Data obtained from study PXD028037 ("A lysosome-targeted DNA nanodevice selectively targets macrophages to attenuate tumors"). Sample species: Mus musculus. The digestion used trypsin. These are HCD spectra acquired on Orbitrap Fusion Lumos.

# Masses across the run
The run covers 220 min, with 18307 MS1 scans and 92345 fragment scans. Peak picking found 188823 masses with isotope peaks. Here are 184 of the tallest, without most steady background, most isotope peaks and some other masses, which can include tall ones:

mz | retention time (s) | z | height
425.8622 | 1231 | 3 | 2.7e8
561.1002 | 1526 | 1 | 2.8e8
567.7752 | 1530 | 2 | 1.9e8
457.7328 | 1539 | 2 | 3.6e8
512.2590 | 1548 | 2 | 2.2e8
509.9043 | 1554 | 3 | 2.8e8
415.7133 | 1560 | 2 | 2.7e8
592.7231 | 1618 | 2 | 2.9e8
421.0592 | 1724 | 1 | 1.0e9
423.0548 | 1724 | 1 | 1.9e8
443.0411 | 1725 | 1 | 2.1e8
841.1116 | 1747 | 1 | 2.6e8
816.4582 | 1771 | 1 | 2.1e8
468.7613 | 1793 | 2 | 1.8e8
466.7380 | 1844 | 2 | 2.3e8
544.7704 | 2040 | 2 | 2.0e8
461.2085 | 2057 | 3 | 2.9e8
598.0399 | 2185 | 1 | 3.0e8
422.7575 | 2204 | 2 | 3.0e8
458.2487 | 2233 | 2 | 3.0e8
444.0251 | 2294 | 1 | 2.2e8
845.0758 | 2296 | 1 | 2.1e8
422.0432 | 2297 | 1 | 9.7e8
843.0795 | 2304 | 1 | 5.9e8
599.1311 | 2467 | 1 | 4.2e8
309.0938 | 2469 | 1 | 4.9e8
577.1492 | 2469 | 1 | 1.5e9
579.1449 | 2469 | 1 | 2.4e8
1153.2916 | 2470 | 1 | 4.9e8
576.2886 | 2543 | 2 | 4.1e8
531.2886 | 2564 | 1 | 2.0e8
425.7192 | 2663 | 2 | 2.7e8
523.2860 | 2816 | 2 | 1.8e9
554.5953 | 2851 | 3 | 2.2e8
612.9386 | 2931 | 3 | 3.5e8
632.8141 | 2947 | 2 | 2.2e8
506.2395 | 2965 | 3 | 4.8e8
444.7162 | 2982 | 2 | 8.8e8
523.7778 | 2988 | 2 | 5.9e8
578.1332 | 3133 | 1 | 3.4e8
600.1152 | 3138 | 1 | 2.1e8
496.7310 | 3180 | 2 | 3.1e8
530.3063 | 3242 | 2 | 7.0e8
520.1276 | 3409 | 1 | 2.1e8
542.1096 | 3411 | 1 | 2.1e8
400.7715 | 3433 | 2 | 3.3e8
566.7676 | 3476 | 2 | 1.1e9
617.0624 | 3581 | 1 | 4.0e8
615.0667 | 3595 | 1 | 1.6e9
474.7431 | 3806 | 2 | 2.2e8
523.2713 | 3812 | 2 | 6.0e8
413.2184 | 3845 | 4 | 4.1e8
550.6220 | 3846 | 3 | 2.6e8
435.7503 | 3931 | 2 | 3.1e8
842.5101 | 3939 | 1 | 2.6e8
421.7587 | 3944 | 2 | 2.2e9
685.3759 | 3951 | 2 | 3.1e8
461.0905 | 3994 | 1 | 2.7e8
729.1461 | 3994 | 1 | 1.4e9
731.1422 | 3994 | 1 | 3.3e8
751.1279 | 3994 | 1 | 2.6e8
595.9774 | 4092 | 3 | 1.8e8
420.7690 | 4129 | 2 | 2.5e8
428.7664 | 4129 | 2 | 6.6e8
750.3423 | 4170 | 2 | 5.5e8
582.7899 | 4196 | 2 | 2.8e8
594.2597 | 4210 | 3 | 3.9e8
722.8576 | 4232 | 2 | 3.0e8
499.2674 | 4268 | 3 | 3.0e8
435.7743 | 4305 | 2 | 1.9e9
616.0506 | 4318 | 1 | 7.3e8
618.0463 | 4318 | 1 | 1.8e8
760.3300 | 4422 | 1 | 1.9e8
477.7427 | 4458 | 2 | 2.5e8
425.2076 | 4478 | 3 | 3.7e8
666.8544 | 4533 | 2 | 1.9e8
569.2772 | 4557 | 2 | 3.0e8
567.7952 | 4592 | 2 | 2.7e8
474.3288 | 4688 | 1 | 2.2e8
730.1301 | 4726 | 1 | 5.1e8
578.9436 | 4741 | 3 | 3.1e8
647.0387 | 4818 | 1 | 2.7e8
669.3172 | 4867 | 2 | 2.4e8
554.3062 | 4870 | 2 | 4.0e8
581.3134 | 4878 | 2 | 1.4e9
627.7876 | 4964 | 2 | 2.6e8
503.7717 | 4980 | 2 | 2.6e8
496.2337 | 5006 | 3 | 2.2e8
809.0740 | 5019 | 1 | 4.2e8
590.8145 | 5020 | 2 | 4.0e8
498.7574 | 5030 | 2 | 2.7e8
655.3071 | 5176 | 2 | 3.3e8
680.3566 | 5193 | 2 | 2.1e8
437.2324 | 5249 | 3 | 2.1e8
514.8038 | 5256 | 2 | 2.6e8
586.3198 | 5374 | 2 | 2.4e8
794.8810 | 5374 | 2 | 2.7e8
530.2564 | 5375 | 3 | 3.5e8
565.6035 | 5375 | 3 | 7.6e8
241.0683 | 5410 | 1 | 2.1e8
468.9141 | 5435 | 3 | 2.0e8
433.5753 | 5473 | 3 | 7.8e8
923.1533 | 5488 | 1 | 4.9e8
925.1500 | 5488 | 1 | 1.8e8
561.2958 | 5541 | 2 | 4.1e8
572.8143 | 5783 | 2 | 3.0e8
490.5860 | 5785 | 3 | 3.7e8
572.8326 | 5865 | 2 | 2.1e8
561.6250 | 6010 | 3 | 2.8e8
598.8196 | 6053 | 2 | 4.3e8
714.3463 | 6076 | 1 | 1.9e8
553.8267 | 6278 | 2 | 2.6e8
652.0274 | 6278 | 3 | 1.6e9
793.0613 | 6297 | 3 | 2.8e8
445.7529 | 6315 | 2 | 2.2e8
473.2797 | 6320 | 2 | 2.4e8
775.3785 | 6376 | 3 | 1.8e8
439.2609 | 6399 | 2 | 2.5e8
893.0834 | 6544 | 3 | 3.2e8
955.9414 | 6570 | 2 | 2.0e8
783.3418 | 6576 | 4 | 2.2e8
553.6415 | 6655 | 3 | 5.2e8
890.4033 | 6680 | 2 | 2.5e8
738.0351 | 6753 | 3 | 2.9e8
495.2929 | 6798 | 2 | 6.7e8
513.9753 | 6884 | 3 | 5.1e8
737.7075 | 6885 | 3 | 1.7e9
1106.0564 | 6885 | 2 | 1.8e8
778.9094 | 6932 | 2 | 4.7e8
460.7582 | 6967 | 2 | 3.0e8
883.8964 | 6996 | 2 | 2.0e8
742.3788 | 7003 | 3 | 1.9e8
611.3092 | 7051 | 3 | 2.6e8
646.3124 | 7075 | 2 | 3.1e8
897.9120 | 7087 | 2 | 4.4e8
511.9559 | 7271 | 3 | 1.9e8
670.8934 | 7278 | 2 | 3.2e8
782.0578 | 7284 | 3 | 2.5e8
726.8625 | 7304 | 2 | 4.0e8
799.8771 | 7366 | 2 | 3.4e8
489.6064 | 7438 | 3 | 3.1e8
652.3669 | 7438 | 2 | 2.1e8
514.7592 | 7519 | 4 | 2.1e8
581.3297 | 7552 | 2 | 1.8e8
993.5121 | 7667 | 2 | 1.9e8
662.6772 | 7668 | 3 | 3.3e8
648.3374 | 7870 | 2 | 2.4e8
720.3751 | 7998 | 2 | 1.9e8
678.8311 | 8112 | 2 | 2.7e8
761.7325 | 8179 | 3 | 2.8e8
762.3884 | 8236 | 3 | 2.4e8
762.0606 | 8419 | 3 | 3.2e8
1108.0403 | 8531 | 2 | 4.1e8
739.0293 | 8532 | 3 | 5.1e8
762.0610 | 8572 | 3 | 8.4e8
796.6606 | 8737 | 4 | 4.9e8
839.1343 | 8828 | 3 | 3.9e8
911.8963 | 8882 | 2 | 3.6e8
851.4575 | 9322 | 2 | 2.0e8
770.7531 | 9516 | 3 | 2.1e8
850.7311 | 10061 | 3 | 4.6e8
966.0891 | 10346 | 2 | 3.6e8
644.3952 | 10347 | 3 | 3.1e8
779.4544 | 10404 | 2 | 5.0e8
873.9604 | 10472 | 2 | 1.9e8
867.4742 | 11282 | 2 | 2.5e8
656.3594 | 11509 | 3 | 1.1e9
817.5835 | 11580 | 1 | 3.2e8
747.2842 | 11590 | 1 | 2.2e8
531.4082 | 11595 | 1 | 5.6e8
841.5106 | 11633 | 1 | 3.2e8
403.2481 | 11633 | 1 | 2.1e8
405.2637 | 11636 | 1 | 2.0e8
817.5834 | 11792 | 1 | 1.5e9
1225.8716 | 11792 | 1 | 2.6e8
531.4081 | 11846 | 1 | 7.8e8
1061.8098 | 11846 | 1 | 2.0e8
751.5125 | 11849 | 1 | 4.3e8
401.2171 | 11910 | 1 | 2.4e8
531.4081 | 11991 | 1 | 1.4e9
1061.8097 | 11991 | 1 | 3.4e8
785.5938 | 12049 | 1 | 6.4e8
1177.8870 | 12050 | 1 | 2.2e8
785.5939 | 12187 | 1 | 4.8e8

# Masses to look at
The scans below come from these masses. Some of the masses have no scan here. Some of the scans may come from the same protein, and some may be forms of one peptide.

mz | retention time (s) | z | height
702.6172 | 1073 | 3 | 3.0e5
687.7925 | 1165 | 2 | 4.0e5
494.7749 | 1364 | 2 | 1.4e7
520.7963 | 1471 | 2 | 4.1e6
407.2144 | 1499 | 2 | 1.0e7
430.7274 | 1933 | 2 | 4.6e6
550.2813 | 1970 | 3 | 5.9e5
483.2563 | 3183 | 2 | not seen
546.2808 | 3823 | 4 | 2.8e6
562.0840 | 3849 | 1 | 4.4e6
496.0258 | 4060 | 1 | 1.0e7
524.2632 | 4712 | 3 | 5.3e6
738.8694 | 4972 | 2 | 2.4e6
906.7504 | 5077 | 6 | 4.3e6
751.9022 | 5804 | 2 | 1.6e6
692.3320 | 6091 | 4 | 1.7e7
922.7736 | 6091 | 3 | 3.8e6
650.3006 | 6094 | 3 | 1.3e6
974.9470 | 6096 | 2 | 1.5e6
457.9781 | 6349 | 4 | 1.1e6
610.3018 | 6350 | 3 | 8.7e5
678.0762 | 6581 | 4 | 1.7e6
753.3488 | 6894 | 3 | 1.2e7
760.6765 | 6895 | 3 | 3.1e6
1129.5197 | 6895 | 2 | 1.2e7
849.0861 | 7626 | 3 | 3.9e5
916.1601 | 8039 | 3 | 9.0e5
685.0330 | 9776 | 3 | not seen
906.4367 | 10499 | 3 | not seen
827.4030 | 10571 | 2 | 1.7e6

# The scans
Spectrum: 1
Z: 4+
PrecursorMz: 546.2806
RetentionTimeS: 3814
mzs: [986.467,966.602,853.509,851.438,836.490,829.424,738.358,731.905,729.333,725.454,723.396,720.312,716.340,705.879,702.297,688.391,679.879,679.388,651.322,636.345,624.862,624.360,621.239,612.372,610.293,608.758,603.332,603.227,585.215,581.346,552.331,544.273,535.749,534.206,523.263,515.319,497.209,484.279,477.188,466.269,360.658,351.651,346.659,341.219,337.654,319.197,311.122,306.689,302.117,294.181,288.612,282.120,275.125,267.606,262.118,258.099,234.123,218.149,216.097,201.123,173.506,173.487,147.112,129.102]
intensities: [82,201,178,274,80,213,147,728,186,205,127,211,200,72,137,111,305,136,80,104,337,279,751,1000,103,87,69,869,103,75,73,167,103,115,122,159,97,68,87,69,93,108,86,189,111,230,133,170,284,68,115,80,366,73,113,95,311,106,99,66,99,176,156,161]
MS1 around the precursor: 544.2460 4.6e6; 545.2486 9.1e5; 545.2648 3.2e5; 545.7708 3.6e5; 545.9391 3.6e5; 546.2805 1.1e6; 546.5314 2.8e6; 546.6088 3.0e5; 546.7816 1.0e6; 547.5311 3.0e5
Candidate peptides: {"HHSDGSVSQSGHLQLPPVTAK": "99%"}
Protein: Tapasin (Tapbp, Q9R233)
Matched peaks: {"y1 +K": 147.112, "y2 +A": 218.149, "y3 +T": 319.197, "y5 +PV": 515.319, "y6 +P": 612.372, "y6(2+)": 306.689, "y7 +L": 725.454, "y8 +Q": 853.509, "y9 +L": 966.602, "y10(2+) +H": 552.331, "y12(2+) +SG": 624.360, "y13(2+) +Q": 688.391, "y14(2+) +S": 731.905, "b2 +HH": 275.125, "b4 +SD": 477.188, "b5 +G": 534.206, "b5(2+)": 267.606, "b6 +S": 621.239, "b6(2+)": 311.122, "b7 +V": 720.312, "b7(2+)": 360.658, "b12(2+)": 608.758, "b14(2+) +LQ": 729.333, "y1-H2O": 129.102, "y2-NH3": 201.123, "y8-NH3": 836.490, "y13-H2O(2+)": 679.388, "y13-NH3(2+)": 679.879, "y14-NH3(2+)": 723.396, "b6-H2O": 603.227, "b6-H2O(2+)": 302.117, "b7-H2O": 702.297, "b7-H2O(2+)": 351.651, "internal-SQ": 216.097, "internal-SGH": 282.120, "internal-PPV": 294.181, "internal-PPVTA": 466.269, "y12(2+)+i": 624.862}

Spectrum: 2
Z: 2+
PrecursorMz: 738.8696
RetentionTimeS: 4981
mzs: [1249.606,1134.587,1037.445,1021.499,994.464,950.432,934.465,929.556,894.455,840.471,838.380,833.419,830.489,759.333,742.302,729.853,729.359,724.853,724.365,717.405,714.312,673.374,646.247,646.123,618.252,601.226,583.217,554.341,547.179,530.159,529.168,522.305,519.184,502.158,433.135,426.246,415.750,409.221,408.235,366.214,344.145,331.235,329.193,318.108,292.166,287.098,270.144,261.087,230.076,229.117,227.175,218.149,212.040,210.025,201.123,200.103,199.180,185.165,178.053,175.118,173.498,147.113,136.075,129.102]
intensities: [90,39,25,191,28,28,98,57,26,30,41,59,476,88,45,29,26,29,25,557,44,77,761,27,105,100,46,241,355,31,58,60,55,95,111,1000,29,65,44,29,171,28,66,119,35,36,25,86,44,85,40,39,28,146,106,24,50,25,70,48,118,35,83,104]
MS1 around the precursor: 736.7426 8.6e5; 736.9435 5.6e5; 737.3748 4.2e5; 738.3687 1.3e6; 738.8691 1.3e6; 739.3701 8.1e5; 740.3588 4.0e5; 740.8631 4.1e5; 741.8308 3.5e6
Candidate peptides: {"LNDLSTC(+57.02)NDLIAK": "90%"}
Protein: Oxysterol-binding protein 2 (Osbp2, Q5QNQ6)
Matched peaks: {"y1 +K": 147.113, "y2 +A": 218.149, "y3 +I": 331.235, "y7": 833.419, "y8 +T": 934.465, "y9 +S": 1021.499, "y10 +L": 1134.587, "y11 +D": 1249.606, "y1-H2O": 129.102, "y2-NH3": 201.123}

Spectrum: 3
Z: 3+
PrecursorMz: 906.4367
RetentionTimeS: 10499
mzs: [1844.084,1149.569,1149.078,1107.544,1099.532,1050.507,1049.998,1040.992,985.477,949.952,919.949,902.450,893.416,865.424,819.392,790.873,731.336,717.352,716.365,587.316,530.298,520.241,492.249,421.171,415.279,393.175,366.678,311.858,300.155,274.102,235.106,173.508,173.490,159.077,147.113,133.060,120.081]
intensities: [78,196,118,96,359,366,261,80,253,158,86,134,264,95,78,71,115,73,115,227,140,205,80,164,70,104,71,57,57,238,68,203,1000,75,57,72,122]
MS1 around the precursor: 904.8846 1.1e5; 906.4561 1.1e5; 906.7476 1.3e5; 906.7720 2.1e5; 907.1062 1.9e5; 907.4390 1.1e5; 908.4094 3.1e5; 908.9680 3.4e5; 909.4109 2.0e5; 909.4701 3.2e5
Candidate peptides: {"SADFVVEAIGDDVGTLGFSVEGPSQAK with a sodium ion in place of a proton (+21.982 Da); the site is not settled": "90%"}
Protein: Filamin-A (Flna, Q8BTM8)
Matched peaks: {"y1 +K": 147.113, "y5": 530.298, "y6 +G": 587.316, "y7 +E": 716.365, "y9 +SV": 902.450, "y18(2+)": 893.416, "y19(2+) +I": 949.952, "y20(2+) +A": 985.477, "y21(2+) +E": 1049.998, "y22(2+) +V": 1099.532, "y23(2+) +V": 1149.078, "b2 +SA": 159.077, "b3 +D": 274.102, "b4 +F": 421.171, "b5 +V": 520.241, "b8 +VEA": 819.392, "y21-H2O(2+)": 1040.992, "a4": 393.175, "internal-FS": 235.106, "internal-VEA": 300.155, "immonium F": 120.081, "y21(2+)+i": 1050.507}

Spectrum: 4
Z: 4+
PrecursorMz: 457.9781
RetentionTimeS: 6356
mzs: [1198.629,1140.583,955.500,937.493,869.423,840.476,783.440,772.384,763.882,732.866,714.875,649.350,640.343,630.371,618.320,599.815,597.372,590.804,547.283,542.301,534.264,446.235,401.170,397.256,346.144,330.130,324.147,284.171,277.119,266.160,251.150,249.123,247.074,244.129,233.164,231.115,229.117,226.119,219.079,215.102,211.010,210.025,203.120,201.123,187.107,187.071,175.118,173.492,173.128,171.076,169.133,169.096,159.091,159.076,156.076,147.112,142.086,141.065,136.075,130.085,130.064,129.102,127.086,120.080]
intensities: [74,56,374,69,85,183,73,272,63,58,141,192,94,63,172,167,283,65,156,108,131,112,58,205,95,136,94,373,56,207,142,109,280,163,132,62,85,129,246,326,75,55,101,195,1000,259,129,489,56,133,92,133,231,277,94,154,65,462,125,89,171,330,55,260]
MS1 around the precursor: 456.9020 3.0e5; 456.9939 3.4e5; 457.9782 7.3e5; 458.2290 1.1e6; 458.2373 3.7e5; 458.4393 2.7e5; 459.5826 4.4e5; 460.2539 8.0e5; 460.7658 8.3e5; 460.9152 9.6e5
Candidate peptides: {"ADVDMVDKN(+0.98)GWSLLHK": "99%"}
Protein: Rabankyrin-5 (Ankfy1, Q810B6)
Matched peaks: {"y1 +K": 147.112, "y2 +H": 284.171, "y3 +L": 397.256, "y5 +SL": 597.372, "y6 +W": 783.440, "y7 +G": 840.476, "y8 +N(+0.98)": 955.500, "y9(2+) +K": 542.301, "y10 +D": 1198.629, "y10(2+)": 599.815, "y11(2+) +V": 649.350, "y12(2+) +M": 714.875, "y13(2+) +D": 772.384, "b2 +AD": 187.071, "b4 +VD": 401.170, "y1-H2O": 129.102, "y1-NH3": 130.085, "y2-H2O": 266.160, "y8-H2O": 937.493, "y10-H2O(2+)": 590.804, "y11-H2O(2+)": 640.343, "y13-NH3(2+)": 763.882, "a2": 159.076, "internal-DVD": 330.130, "internal-VDM": 346.144, "immonium W": 159.091}

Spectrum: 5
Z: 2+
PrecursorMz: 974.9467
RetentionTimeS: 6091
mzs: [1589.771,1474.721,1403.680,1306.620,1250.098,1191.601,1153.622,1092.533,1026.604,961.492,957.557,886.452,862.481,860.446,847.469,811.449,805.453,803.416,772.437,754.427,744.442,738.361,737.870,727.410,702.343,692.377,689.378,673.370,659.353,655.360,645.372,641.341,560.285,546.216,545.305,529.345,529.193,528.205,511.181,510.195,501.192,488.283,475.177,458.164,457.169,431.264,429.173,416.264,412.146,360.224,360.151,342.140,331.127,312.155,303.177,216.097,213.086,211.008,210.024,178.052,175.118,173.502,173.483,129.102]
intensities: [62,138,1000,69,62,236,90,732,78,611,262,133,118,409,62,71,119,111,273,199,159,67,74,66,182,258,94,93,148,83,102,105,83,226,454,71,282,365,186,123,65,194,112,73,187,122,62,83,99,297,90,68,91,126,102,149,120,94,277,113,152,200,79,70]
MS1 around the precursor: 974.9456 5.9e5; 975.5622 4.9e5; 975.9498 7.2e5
Candidate peptides: {"GSNTDAPDVMTGNC(+57.02)LLQR": "99%"}
Protein: Rabankyrin-5 (Ankfy1, Q810B6)
Matched peaks: {"y1 +R": 175.118, "y2 +Q": 303.177, "y3 +L": 416.264, "y4 +L": 529.345, "y5 +C(+57.02)": 689.378, "y6 +N": 803.416, "y7 +G": 860.446, "y8 +T": 961.492, "y9 +M": 1092.533, "y10 +V": 1191.601, "y11 +D": 1306.620, "y12 +P": 1403.680, "y12(2+)": 702.343, "y13 +A": 1474.721, "y13(2+)": 737.870, "y14 +D": 1589.771, "b4": 360.151, "b5 +D": 475.177, "b6 +A": 546.216, "b4-H2O": 342.140, "b5-H2O": 457.169, "b6-H2O": 528.205, "b6-NH3": 529.193, "internal-PD": 213.086, "internal-NT": 216.097, "internal-PDV": 312.155, "internal-NTD": 331.127}

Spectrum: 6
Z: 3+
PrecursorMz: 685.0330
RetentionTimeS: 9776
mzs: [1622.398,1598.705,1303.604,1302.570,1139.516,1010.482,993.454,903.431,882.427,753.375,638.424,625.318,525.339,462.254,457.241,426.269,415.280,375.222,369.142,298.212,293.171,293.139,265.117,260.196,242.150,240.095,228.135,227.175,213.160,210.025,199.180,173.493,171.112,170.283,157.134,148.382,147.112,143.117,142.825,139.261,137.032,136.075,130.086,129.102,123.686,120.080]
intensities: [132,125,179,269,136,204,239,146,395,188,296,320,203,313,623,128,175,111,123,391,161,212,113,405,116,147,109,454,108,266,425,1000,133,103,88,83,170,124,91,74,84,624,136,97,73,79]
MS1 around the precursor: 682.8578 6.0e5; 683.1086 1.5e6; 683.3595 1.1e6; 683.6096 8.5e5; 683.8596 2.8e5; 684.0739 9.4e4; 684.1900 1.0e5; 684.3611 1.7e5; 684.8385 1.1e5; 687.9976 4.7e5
Candidate peptides: {"LLAIVAGLYEQEQYSDLK": "99%"}
Protein: Rabankyrin-5 (Ankfy1, Q810B6)
Matched peaks: {"y1 +K": 147.112, "y2 +L": 260.196, "y3 +D": 375.222, "y4 +S": 462.254, "y5 +Y": 625.318, "y6 +Q": 753.375, "y8 +QE": 1010.482, "y9 +E": 1139.516, "y10 +Y": 1302.570, "b2 +LL": 227.175, "b3 +A": 298.212, "b7": 638.424, "y1-H2O": 129.102, "y1-NH3": 130.086, "y8-NH3": 993.454, "a2": 199.180, "internal-VA-CO": 143.117, "internal-VA": 171.112, "internal-IV": 213.160, "internal-VAG": 228.135, "internal-AGL": 242.150, "immonium Y": 136.075}

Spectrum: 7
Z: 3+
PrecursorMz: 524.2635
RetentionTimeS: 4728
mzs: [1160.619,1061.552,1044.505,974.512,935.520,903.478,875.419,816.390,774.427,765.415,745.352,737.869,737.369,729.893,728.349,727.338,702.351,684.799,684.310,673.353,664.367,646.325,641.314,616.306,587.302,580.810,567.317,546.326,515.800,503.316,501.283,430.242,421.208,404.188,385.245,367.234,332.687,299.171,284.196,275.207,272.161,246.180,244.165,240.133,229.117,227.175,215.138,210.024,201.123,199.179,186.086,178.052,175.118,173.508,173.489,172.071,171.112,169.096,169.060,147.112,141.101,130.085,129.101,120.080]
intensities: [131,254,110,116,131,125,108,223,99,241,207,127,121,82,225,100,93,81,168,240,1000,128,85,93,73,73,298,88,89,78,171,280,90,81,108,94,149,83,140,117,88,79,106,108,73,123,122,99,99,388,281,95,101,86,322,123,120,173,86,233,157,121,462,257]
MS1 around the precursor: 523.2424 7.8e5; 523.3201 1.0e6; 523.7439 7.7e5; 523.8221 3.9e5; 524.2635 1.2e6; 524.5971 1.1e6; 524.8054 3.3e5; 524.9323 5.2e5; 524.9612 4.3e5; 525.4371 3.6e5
Candidate peptides: {"PATEKDLAEDAPWK": "99%"}
Protein: Filamin-A (Flna, Q8BTM8)
Matched peaks: {"y1 +K": 147.112, "y3 +PW": 430.242, "y4 +A": 501.283, "y5 +D": 616.306, "y6 +E": 745.352, "y7 +A": 816.390, "y9 +DL": 1044.505, "y13(2+)": 737.369, "b2 +PA": 169.096, "y1-H2O": 129.101, "y1-NH3": 130.085, "y6-H2O": 727.338, "y13-H2O(2+)": 728.349, "a2": 141.101, "y13(2+)+i": 737.869}

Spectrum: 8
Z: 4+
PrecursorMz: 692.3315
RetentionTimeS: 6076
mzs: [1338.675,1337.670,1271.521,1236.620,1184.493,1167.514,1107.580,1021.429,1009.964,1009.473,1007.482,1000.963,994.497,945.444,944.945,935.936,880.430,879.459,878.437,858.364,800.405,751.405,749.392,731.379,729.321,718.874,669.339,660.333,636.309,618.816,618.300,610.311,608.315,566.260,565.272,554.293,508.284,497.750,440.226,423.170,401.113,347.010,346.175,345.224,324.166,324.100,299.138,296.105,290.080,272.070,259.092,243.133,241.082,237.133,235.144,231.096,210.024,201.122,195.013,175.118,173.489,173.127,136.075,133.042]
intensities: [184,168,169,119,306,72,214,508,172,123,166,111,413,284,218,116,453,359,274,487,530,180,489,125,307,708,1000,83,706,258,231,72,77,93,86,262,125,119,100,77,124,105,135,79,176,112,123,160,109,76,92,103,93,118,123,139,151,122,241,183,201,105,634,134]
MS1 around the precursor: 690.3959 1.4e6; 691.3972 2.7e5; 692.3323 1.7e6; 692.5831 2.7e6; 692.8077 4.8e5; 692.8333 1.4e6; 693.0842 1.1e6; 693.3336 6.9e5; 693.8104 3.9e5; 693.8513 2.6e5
Candidate peptides: {"VHSPSGALEEC(+57.02)YVTEIDQDKYAVR": "99%"}
Protein: Filamin-A (Flna, Q8BTM8)
Matched peaks: {"y1 +R": 175.118, "y3 +AV": 345.224, "y4 +Y": 508.284, "y6 +DK": 751.405, "y7 +Q": 879.459, "y8 +D": 994.497, "y8(2+)": 497.750, "y9 +I": 1107.580, "y9(2+)": 554.293, "y10 +E": 1236.620, "y10(2+)": 618.816, "y11 +T": 1337.670, "y11(2+)": 669.339, "y12(2+) +V": 718.874, "y13(2+) +Y": 800.405, "y14(2+) +C(+57.02)": 880.430, "y15(2+) +E": 944.945, "y16(2+) +E": 1009.473, "b2 +VH": 237.133, "b3 +S": 324.166, "b6 +PSG": 565.272, "b7 +A": 636.309, "b8 +L": 749.392, "b9 +E": 878.437, "b10 +E": 1007.482, "b11 +C(+57.02)": 1167.514, "y11-H2O(2+)": 660.333, "y15-H2O(2+)": 935.936, "b7-H2O": 618.300, "b8-H2O": 731.379, "a7": 608.315, "internal-VT-CO": 173.127, "internal-VT": 201.122, "internal-TE": 231.096, "internal-EE-H2O": 241.082, "internal-LE": 243.133, "internal-EE": 259.092, "internal-EC(+57.02)-H2O": 272.070, "internal-EC(+57.02)": 290.080, "internal-C(+57.02)Y-CO": 296.105, "internal-C(+57.02)Y": 324.100, "internal-C(+57.02)YV": 423.170, "immonium C(cam)": 133.042, "immonium Y": 136.075, "y15(2+)+i": 945.444, "y11+i": 1338.675}

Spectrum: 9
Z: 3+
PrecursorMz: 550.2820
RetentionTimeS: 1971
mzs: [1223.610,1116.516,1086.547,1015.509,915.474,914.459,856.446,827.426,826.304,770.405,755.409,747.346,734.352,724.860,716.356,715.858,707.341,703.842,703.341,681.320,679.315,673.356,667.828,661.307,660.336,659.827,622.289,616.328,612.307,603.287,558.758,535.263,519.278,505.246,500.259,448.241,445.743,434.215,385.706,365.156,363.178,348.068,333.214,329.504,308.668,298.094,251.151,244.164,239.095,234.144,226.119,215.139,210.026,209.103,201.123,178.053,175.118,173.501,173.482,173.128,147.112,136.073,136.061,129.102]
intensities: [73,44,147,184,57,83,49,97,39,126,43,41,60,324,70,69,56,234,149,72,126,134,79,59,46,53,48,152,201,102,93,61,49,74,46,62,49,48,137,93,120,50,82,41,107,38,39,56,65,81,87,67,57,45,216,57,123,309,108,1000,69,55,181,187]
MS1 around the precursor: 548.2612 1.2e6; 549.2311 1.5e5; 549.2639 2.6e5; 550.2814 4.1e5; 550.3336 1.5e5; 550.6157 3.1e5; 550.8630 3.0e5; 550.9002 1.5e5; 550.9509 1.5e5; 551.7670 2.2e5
Candidate peptides: {"TVPQHATSGPGPADVSK": "99%"}
Protein: Filamin-A (Flna, Q8BTM8)
Matched peaks: {"y1 +K": 147.112, "y2 +S": 234.144, "y3 +V": 333.214, "y4 +D": 448.241, "y5 +A": 519.278, "y6 +P": 616.328, "y6(2+)": 308.668, "y7 +G": 673.356, "y8 +P": 770.405, "y8(2+)": 385.706, "y9 +G": 827.426, "y10 +S": 914.459, "y11 +T": 1015.509, "y12 +A": 1086.547, "y13 +H": 1223.610, "y13(2+)": 612.307, "y15(2+) +PQ": 724.860, "b2 +TV": 201.123, "y1-H2O": 129.102, "y12-NH3(2+)": 535.263, "y14-NH3(2+)": 667.828, "y15-H2O(2+)": 715.858, "y15-NH3(2+)": 716.356, "a2": 173.128, "internal-HA": 209.103, "internal-PQ": 226.119, "internal-PQH": 363.178, "internal-PQHA": 434.215}

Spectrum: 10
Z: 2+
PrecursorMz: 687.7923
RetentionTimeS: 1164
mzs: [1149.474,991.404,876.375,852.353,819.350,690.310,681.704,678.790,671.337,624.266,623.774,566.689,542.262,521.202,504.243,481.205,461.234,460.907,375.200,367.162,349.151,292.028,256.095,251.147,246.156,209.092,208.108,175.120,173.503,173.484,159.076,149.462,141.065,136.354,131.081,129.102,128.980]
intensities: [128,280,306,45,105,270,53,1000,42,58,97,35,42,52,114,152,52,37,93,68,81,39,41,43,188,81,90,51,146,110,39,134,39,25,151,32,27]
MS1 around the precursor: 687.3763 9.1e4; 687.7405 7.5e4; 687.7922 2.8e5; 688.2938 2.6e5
Candidate peptides: {"QPGTN(+0.98)GEGEEEAR": "99%"}
Protein: Rabankyrin-5 (Ankfy1, Q810B6)
Matched peaks: {"y1 +R": 175.120, "y2 +A": 246.156, "y3 +E": 375.200, "y4 +E": 504.243, "y6 +GE": 690.310, "y7 +E": 819.350, "y8 +G": 876.375, "y9 +N(+0.98)": 991.404, "y11 +GT": 1149.474, "y12(2+) +P": 623.774, "b2-H2O": 208.108, "b2-NH3": 209.092, "b4-NH3": 367.162, "b5-H2O": 481.205, "prec-H2O(2+)": 678.790, "internal-GT-CO": 131.081, "internal-GT-H2O": 141.065, "internal-GT": 159.076}

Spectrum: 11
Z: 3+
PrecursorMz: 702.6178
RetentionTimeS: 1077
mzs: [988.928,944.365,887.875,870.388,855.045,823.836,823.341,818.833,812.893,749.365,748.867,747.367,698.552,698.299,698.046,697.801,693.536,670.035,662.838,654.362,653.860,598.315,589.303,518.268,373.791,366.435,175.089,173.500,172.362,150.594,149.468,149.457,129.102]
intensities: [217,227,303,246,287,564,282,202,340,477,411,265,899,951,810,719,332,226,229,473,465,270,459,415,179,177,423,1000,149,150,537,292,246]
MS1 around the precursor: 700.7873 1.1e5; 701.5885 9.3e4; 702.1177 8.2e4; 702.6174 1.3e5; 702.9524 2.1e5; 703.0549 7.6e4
Candidate peptides: {"MAEEGGGGHGDGGSC(+57.02)SAAGSAQR": "60%"}
Protein: F-box only protein 28 (Fbxo28, Q8BIG4), if the peptide is right
Matched peaks: {"y5": 518.268, "y6 +A": 589.303, "y8 +SA": 747.367, "y19(2+)": 823.341, "y20(2+) +E": 887.875, "a2": 175.089}

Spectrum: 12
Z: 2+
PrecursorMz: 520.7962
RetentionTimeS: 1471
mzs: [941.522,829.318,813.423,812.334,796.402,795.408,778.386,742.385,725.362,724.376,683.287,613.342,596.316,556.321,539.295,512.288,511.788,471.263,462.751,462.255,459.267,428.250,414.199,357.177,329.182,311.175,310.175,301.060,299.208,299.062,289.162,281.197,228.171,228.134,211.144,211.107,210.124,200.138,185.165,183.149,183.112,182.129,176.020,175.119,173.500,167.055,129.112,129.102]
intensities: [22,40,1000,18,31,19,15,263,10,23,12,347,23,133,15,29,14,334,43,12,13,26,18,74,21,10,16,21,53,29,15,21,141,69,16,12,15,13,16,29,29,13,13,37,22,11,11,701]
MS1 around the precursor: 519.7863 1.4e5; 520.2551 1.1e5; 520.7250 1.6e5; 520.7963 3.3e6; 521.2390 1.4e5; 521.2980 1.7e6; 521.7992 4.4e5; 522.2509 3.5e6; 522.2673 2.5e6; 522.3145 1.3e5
Candidate peptides: {"VKAEGPGLNR": "99%"}
Protein: Filamin-A (Flna, Q8BTM8)
Matched peaks: {"y1 +R": 175.119, "y2 +N": 289.162, "y4 +GL": 459.267, "y5 +P": 556.321, "y6 +G": 613.342, "y7 +E": 742.385, "y8 +A": 813.423, "y9 +K": 941.522, "y9(2+)": 471.263, "b2 +VK": 228.171, "b3 +A": 299.208, "b4 +E": 428.250, "y5-NH3": 539.295, "y6-NH3": 596.316, "y7-H2O": 724.376, "y7-NH3": 725.362, "y8-H2O": 795.408, "y8-NH3": 796.402, "y9-H2O(2+)": 462.255, "y9-NH3(2+)": 462.751, "b2-NH3": 211.144, "b3-H2O": 281.197, "b7-H2O(2+)": 311.175, "prec-H2O(2+)": 511.788, "prec-NH3(2+)": 512.288, "internal-KA": 200.138, "internal-LN": 228.134, "internal-KAE": 329.182, "immonium R": 129.112}

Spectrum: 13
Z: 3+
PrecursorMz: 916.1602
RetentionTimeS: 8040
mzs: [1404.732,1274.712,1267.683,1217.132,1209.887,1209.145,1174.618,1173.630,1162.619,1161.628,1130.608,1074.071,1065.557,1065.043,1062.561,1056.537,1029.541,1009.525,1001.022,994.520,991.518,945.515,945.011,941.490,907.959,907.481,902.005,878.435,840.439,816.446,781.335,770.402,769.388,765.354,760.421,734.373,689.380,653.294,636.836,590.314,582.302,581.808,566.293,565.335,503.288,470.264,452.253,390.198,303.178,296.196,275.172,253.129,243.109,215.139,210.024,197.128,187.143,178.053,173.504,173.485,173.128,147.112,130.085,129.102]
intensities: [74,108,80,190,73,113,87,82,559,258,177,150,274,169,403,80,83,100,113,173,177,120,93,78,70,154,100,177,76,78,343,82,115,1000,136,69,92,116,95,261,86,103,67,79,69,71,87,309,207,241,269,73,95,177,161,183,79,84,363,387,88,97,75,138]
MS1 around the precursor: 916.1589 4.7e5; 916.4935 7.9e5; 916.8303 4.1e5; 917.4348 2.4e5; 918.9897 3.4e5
Candidate peptides: {"LTVSSLQESGLKVNQPASFAVSLN(+0.98)GAK": "99%"}
Protein: Filamin-A (Flna, Q8BTM8)
Matched peaks: {"y1 +K": 147.112, "y3 +GA": 275.172, "y4 +N(+0.98)": 390.198, "y5 +L": 503.288, "y6 +S": 590.314, "y7 +V": 689.380, "y8 +A": 760.421, "y9 +F": 907.481, "y10 +S": 994.520, "y11 +A": 1065.557, "y12 +P": 1162.619, "y12(2+)": 581.808, "y14 +NQ": 1404.732, "y16(2+) +KV": 816.446, "y19(2+) +SGL": 945.011, "y20(2+) +E": 1009.525, "y23(2+) +SLQ": 1173.630, "y24(2+) +S": 1217.132, "b2 +LT": 215.139, "b20(2+)": 1029.541, "y1-H2O": 129.102, "y1-NH3": 130.085, "y13-H2O(2+)": 636.836, "y20-NH3(2+)": 1001.022, "y21-NH3(2+)": 1065.043, "b2-H2O": 197.128, "b3-H2O": 296.196, "b5-H2O": 470.264, "b8-H2O": 840.439, "a2": 187.143, "internal-NQ": 243.109, "y19(2+)+i": 945.515}

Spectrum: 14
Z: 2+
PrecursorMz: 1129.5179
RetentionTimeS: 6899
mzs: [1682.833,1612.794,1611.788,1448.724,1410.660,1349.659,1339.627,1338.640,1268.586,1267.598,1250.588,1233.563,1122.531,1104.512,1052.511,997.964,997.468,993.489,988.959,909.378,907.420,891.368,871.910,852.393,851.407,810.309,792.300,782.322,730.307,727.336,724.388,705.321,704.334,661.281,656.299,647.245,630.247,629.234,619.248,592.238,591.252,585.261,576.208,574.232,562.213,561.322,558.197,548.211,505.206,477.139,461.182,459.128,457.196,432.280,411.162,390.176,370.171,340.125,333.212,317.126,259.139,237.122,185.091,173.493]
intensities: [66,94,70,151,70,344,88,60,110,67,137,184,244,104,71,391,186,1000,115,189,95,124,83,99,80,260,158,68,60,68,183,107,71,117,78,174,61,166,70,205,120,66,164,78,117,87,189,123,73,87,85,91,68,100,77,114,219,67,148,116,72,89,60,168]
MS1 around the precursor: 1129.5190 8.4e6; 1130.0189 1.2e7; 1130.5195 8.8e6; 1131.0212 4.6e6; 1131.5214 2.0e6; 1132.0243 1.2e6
Candidate peptides: {"DGSC(+57.02)GVAYVVQEPGDYEVSVK": "99%"}
Protein: Filamin-A (Flna, Q8BTM8)
Matched peaks: {"y3 +SVK": 333.212, "y4 +V": 432.280, "y5 +E": 561.322, "y6 +Y": 724.388, "y9 +PGD": 993.489, "y10 +E": 1122.531, "y11 +Q": 1250.588, "y12 +V": 1349.659, "y13 +V": 1448.724, "y14 +Y": 1611.788, "y15 +A": 1682.833, "b5": 477.139, "b6 +V": 576.208, "b7 +A": 647.245, "b8 +Y": 810.309, "b9 +V": 909.378, "y10-H2O": 1104.512, "y11-NH3": 1233.563, "b5-H2O": 459.128, "b6-H2O": 558.197, "b7-H2O": 629.234, "b8-H2O": 792.300, "b9-H2O": 891.368, "a6": 548.211, "a7": 619.248, "internal-C(+57.02)GV": 317.126, "internal-PGDYE": 562.213, "internal-PGDYEV": 661.281, "y14+i": 1612.794}
Probably co-isolated: YTPSGQSGAAASESLFISNHAY [z=2] - y3 390.176, y5 591.252, y6 704.334, y7 851.407, y11 1267.598, y12 1338.640

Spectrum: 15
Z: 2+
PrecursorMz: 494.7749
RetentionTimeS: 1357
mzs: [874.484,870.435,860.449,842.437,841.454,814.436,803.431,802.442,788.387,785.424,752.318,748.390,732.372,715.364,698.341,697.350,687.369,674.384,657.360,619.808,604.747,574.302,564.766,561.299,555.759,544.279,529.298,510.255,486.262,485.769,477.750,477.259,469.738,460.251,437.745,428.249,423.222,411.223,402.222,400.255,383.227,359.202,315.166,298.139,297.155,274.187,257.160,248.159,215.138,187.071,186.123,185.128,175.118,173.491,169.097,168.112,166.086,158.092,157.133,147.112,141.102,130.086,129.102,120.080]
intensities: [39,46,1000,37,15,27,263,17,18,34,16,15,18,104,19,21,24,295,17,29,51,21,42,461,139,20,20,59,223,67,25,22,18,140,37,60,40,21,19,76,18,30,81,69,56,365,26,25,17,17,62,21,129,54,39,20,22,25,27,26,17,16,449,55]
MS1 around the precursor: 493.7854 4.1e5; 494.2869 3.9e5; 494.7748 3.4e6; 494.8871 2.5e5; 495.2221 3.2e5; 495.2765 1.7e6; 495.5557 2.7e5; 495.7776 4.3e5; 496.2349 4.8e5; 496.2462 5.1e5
Candidate peptides: {"KGEITGEVR": "50%", "KGELTGEVR": "50%"}
The I/L forms fit the peaks equally well.
Protein: Filamin-A (Flna, Q8BTM8) (or a close relative)
Matched peaks (top candidate): {"y1 +R": 175.118, "y2 +V": 274.187, "y4 +GE": 460.251, "y5 +T": 561.299, "y6 +I": 674.384, "y7 +E": 803.431, "y7(2+)": 402.222, "y8 +G": 860.449, "b2 +KG": 186.123, "b3 +E": 315.166, "b4 +I": 428.249, "b5 +T": 529.298, "b7 +GE": 715.364, "b8 +V": 814.436, "y1-NH3": 158.092, "y2-NH3": 257.160, "y5-NH3": 544.279, "y6-NH3": 657.360, "y7-H2O": 785.424, "y8-H2O": 842.437, "b2-H2O": 168.112, "b2-NH3": 169.097, "b3-H2O": 297.155, "b3-NH3": 298.139, "b4-NH3": 411.223, "b7-H2O": 697.350, "b7-NH3": 698.341, "a4": 400.255, "a7": 687.369, "prec-H2O(2+)": 485.769, "prec-NH3(2+)": 486.262, "internal-GE": 187.071, "internal-IT": 215.138}

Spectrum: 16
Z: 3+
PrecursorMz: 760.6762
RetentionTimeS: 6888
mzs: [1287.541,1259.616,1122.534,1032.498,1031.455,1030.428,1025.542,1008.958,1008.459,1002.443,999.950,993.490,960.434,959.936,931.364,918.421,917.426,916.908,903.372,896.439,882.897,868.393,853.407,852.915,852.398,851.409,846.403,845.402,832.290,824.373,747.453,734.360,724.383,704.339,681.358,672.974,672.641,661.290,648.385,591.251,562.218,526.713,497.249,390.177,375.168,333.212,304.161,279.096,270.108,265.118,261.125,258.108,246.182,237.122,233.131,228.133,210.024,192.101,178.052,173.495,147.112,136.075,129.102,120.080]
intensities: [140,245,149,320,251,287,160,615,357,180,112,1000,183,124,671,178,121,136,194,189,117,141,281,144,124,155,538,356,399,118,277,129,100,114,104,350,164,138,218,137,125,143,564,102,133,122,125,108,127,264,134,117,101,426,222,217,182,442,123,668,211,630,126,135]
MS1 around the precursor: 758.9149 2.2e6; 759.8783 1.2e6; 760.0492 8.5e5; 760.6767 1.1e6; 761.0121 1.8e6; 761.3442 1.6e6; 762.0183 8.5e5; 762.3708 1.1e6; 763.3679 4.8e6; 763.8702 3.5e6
Candidate peptides: unknown

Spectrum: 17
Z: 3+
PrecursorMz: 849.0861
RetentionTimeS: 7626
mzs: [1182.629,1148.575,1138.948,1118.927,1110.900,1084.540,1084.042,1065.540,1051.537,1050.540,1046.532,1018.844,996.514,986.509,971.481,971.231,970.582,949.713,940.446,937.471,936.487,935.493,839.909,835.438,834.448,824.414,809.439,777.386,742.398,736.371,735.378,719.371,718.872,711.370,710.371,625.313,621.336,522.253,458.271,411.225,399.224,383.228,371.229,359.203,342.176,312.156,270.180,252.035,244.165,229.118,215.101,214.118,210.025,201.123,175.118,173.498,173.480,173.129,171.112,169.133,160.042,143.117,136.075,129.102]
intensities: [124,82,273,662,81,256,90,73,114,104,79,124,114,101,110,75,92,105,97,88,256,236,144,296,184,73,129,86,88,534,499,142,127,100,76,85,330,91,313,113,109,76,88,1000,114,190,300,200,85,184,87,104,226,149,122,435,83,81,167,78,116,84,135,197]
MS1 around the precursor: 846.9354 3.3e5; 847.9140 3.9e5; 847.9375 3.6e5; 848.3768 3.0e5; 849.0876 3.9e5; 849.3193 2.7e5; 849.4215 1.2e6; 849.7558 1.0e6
Candidate peptides: {"GLVEPVDVVDN(+0.98)ADGTQTVNYVPSR": "35%"}
Protein: Filamin-A (Flna, Q8BTM8), if the peptide is right
Matched peaks: {"y1 +R": 175.118, "y3 +PS": 359.203, "y4 +V": 458.271, "y5 +Y": 621.336, "y6 +N": 735.378, "y7 +V": 834.448, "y8 +T": 935.493, "b2 +GL": 171.112, "b3 +V": 270.180, "b4 +E": 399.224, "b7 +PVD": 710.371, "b8 +V": 809.439, "y3-NH3": 342.176, "y9-NH3": 1046.532, "a2": 143.117, "a4": 371.229, "internal-PVD": 312.156, "internal-PVDV": 411.225, "immonium Y": 136.075}

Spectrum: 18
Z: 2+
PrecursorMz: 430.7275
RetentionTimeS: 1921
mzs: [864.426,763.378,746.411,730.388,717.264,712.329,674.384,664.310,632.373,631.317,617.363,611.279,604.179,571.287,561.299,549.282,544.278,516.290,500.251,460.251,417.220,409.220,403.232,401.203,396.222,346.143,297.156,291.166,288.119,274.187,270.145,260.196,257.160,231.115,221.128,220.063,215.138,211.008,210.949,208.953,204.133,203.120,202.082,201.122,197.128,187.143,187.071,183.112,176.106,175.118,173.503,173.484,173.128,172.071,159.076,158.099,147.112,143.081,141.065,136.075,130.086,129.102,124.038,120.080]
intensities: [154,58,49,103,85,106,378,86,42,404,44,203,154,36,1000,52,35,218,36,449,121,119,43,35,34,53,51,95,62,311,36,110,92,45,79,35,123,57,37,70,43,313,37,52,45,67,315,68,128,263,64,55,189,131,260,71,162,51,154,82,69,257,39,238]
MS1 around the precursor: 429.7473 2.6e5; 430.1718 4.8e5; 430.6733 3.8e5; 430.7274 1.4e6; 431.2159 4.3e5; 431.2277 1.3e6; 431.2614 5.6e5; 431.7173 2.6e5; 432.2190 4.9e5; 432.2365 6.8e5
Candidate peptides: {"GEITGEVR": "50%", "GELTGEVR": "50%"}
The I/L forms fit the peaks equally well.
Protein: Filamin-A (Flna, Q8BTM8) (or a close relative)
Matched peaks (top candidate): {"y1 +R": 175.118, "y2 +V": 274.187, "y3 +E": 403.232, "y4 +G": 460.251, "y5 +T": 561.299, "y6 +I": 674.384, "b2 +GE": 187.071, "b4 +IT": 401.203, "y2-NH3": 257.160, "y5-NH3": 544.278, "a2": 159.076, "internal-TGE": 288.119}
Probably co-isolated: INSITVDNC(+57.02)KK [z=3] - y1 147.112, y4 549.282, y5 664.310, y6 763.378, y7 864.426

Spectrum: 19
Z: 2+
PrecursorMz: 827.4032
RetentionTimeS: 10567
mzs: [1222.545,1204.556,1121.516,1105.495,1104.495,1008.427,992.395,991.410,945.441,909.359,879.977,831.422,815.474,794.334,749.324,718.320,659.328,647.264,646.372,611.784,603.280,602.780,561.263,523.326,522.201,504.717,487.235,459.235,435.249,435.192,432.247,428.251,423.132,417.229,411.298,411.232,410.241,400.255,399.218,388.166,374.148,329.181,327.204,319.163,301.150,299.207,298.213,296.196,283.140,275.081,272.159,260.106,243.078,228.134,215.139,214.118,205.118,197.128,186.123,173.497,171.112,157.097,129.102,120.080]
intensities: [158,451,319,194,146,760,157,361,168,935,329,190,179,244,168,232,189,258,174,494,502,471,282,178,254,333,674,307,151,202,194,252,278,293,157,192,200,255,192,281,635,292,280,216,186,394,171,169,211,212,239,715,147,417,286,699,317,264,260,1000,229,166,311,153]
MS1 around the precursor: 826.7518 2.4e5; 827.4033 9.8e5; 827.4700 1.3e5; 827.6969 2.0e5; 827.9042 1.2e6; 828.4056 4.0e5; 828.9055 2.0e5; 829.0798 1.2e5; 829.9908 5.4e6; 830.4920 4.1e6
Candidate peptides: {"VC(+57.02)NIC(+57.02)FDVLTLGGVS": "99%"}
Protein: Rabankyrin-5 (Ankfy1, Q810B6)
Matched peaks: {"y2 +VS": 205.118, "y4 +GG": 319.163, "y5 +L": 432.247, "y7 +LT": 646.372, "b2 +VC(+57.02)": 260.106, "b3 +N": 374.148, "b4 +I": 487.235, "b5 +C(+57.02)": 647.264, "b6 +F": 794.334, "b7 +D": 909.359, "b8 +V": 1008.427, "b9 +L": 1121.516, "b10 +T": 1222.545, "y4-H2O": 301.150, "b8-NH3": 991.410, "b9-NH3": 1104.495, "b10-H2O": 1204.556, "a4": 459.235, "internal-GGV": 214.118, "internal-LGG": 228.134, "internal-TLG": 272.159, "internal-LGGV": 327.204, "internal-TLGG": 329.181, "internal-C(+57.02)NI": 388.166, "internal-C(+57.02)FD": 423.132, "internal-C(+57.02)FDV": 522.201, "immonium F": 120.080, "b9-NH3+i": 1105.495}

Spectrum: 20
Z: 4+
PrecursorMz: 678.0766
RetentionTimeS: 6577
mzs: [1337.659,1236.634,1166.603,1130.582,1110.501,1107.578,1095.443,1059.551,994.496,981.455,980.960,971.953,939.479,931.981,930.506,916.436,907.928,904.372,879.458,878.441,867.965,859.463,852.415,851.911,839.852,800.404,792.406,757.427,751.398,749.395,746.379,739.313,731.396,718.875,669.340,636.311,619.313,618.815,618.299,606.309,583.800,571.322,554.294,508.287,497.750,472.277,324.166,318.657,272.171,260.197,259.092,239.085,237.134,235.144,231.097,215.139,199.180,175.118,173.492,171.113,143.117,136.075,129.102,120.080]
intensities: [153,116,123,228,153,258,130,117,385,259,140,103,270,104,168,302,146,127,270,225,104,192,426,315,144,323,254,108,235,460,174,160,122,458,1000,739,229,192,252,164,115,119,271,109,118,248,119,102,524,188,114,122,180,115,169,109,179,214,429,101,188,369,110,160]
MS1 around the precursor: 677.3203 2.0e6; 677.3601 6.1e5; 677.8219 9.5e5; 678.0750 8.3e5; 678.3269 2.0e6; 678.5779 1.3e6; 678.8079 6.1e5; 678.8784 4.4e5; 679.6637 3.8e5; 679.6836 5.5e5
Against scan 8, the neutral mass is about 57.02 Da lighter. The peaks in common include scan 8's y9, y9(2+), y10, y10(2+), y11, y11(2+), y12(2+) and y13(2+). Shifted by that mass, divided by the ion's charge: that scan's b11 to 1110.501, y14(2+) to 851.911, y15(2+) to 916.436, y16(2+) to 980.960.
Candidate peptides: {"VHSPSGALEECYVTEIDQDKYAVR": "99%"}
Protein: Filamin-A (Flna, Q8BTM8)
Matched peaks: {"y1 +R": 175.118, "y4 +YAV": 508.287, "y6 +DK": 751.398, "y7 +Q": 879.458, "y8 +D": 994.496, "y8(2+)": 497.750, "y9 +I": 1107.578, "y9(2+)": 554.294, "y10 +E": 1236.634, "y10(2+)": 618.815, "y11 +T": 1337.659, "y11(2+)": 669.340, "y12(2+) +V": 718.875, "y13(2+) +Y": 800.404, "y14(2+) +C": 851.911, "y15(2+) +E": 916.436, "y16(2+) +E": 980.960, "b2 +VH": 237.134, "b3 +S": 324.166, "b7": 636.311, "b7(2+)": 318.657, "b8 +L": 749.395, "b9 +E": 878.441, "b11 +EC": 1110.501, "y15-NH3(2+)": 907.928, "y16-H2O(2+)": 971.953, "b7-H2O": 618.299, "internal-AV-CO": 143.117, "internal-AV": 171.113, "internal-TE": 231.097, "internal-EE": 259.092, "immonium Y": 136.075, "y10(2+)+i": 619.313, "y14(2+)+i": 852.415, "y16(2+)+i": 981.455}

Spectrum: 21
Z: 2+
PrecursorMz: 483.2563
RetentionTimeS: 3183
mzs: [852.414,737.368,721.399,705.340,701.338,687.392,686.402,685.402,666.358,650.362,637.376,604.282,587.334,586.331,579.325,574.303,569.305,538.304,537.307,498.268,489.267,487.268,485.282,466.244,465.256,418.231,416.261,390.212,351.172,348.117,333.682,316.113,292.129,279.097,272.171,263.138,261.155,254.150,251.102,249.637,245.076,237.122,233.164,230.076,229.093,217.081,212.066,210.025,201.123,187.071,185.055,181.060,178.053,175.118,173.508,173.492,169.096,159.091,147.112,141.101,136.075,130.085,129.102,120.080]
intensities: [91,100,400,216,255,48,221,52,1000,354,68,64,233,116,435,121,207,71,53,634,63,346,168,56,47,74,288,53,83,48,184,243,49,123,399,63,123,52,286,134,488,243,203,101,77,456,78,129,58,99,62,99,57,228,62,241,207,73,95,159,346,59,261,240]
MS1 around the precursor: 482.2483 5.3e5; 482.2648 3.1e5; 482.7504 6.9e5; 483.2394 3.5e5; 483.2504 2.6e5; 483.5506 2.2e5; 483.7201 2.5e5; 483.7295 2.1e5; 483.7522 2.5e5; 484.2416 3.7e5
Candidate peptides: {"ADLPAPEPR": "99%"}
Protein: Uncharacterized protein C6orf47 homolog (D17h6s53e, Q9Z1R4)
Matched peaks: {"y1 +R": 175.118, "y2 +P": 272.171, "y4 +PE": 498.268, "y4(2+)": 249.637, "y5 +A": 569.305, "y6 +P": 666.358, "y6(2+)": 333.682, "b2 +AD": 187.071}
Probably co-isolated: DEAAYGALR [z=2] - b2 245.076, b3 316.113, y4 416.261, y5 579.325, y6 650.362, y7 721.399

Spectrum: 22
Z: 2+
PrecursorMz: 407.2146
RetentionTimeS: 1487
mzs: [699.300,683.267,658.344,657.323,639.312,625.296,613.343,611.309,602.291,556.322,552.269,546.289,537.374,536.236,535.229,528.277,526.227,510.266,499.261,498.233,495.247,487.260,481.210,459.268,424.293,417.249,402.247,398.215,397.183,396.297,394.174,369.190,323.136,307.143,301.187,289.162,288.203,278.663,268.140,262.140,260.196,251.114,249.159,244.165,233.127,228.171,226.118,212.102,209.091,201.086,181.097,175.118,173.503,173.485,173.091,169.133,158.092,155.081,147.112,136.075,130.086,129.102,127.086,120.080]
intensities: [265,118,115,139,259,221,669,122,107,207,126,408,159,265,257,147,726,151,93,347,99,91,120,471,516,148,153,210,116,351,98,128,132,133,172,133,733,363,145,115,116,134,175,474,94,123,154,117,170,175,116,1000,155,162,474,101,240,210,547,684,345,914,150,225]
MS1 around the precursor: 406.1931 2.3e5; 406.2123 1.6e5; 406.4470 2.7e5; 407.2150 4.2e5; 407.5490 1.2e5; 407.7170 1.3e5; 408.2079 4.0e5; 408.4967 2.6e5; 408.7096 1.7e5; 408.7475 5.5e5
Against scan 12, the neutral mass is about 227.16 Da lighter. The peaks in common include that scan's y1, y2, y4, y5 and y6. Moved by the same mass: scan 12's b4 to 201.086 (b2 here).
Candidate peptides: {"AEGPGLNR": "99%"}
Protein: Filamin-A (Flna, Q8BTM8)
Matched peaks: {"y1 +R": 175.118, "y2 +N": 289.162, "y3 +L": 402.247, "y4 +G": 459.268, "y5 +P": 556.322, "y5(2+)": 278.663, "y6 +G": 613.343, "b2 +AE": 201.086, "b7": 639.312, "y1-NH3": 158.092, "b5-H2O": 394.174, "a2": 173.091, "internal-GPG": 212.102}

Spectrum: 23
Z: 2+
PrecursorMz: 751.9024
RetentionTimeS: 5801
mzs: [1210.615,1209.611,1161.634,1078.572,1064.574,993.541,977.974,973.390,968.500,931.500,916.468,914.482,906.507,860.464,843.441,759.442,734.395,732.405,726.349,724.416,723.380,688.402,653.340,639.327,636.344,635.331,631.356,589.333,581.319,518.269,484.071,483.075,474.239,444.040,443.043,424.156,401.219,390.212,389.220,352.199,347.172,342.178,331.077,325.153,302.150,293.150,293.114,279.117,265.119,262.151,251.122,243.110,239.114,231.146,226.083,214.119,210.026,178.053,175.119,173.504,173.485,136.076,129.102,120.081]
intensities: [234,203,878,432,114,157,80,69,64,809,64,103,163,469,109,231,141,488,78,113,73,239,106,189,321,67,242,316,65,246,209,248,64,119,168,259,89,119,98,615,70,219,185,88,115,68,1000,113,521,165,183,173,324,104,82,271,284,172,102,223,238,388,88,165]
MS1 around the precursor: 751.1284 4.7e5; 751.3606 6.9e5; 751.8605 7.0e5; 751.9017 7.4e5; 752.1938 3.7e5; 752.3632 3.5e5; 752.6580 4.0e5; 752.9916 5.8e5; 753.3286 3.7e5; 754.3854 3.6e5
Candidate peptides: {"VNQPASFAVSLNGAK": "99%"}
Protein: Filamin-A (Flna, Q8BTM8)
Matched peaks: {"y4": 389.220, "y6 +SL": 589.333, "y7 +V": 688.402, "y8 +A": 759.442, "y9 +F": 906.507, "y10 +S": 993.541, "y11 +A": 1064.574, "y12 +P": 1161.634, "y12(2+)": 581.319, "b2 +VN": 214.119, "b3 +Q": 342.178, "b9": 914.482, "y1-H2O": 129.102, "y13-H2O(2+)": 636.344, "b3-NH3": 325.153, "b12-H2O": 1210.615, "internal-NGA": 243.110, "internal-PASFA": 474.239, "immonium F": 120.081}
Probably co-isolated: YEMFAQTLQQSR [z=2] - y1 175.119, y2 262.151, b2 293.114, y3 390.212, b3 424.156, y4 518.269, y5 631.356, y6 732.405, y7 860.464, y8 931.500, y9 1078.572, y10 1209.611

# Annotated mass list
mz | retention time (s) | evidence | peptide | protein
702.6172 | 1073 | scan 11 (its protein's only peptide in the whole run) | MAEEGGGGHGDGGSC(+57.02)SAAGSAQR (uncertain) | Fbxo28, if the peptide is right (rests on one peptide)
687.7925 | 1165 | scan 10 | QPGTN(+0.98)GEGEEEAR | Ankfy1
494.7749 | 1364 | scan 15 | KGEITGEVR (I or L uncertain) | Flna (or a close relative)
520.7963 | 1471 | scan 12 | VKAEGPGLNR | Flna
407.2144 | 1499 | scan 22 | AEGPGLNR | Flna
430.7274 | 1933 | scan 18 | GEITGEVR (I or L uncertain) | Flna (or a close relative)
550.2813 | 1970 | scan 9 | TVPQHATSGPGPADVSK | Flna
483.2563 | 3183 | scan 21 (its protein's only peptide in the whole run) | ADLPAPEPR | D17h6s53e (rests on one peptide)
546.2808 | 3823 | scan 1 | HHSDGSVSQSGHLQLPPVTAK | Tapbp
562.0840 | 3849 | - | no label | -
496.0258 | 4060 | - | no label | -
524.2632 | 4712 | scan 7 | PATEKDLAEDAPWK | Flna
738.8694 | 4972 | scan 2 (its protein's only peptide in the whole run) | LNDLSTC(+57.02)NDLIAK | Osbp2 (rests on one peptide)
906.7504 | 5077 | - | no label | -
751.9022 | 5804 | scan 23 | VNQPASFAVSLNGAK | Flna
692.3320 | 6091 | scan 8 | VHSPSGALEEC(+57.02)YVTEIDQDKYAVR | Flna
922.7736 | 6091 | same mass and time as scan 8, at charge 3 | VHSPSGALEEC(+57.02)YVTEIDQDKYAVR | Flna
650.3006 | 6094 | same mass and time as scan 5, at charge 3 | GSNTDAPDVMTGNC(+57.02)LLQR | Ankfy1
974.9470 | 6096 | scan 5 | GSNTDAPDVMTGNC(+57.02)LLQR | Ankfy1
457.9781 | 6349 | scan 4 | ADVDMVDKN(+0.98)GWSLLHK | Ankfy1
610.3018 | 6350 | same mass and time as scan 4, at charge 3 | ADVDMVDKN(+0.98)GWSLLHK | Ankfy1
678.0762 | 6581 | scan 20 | VHSPSGALEECYVTEIDQDKYAVR | Flna
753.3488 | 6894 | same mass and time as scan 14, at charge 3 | DGSC(+57.02)GVAYVVQEPGDYEVSVK | Flna
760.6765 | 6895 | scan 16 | no label | -
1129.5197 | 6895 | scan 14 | DGSC(+57.02)GVAYVVQEPGDYEVSVK | Flna
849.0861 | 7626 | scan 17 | GLVEPVDVVDN(+0.98)ADGTQTVNYVPSR (only a guess) | Flna, if the peptide is right
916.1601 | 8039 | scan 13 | LTVSSLQESGLKVNQPASFAVSLN(+0.98)GAK | Flna
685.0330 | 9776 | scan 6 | LLAIVAGLYEQEQYSDLK | Ankfy1
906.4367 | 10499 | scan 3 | SADFVVEAIGDDVGTLGFSVEGPSQAK, carrying a sodium ion in place of a proton (+21.982 Da) at an undetermined site | Flna
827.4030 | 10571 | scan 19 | VC(+57.02)NIC(+57.02)FDVLTLGGVS | Ankfy1

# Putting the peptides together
- Scans 3, 7, 8, 9, 12, 13, 14, 15, 18, 20, 22 and 23: 11 peptides of Filamin-A (Flna, Q8BTM8). These scans cover residues 29-42, 594-620, 875-884, 1801-1809, 2290-2310, 2335-2361, 2368-2391 and 2543-2559 of its 2647 residues. 2 of the peptides could also come from a close relative. Scan 17 may belong here too.
- Scans 4, 5, 6, 10 and 19: 5 peptides of Rabankyrin-5 (Ankfy1, Q810B6). These scans cover residues 54-71, 280-295, 447-464, 756-768 and 1155-1169 of its 1169 residues.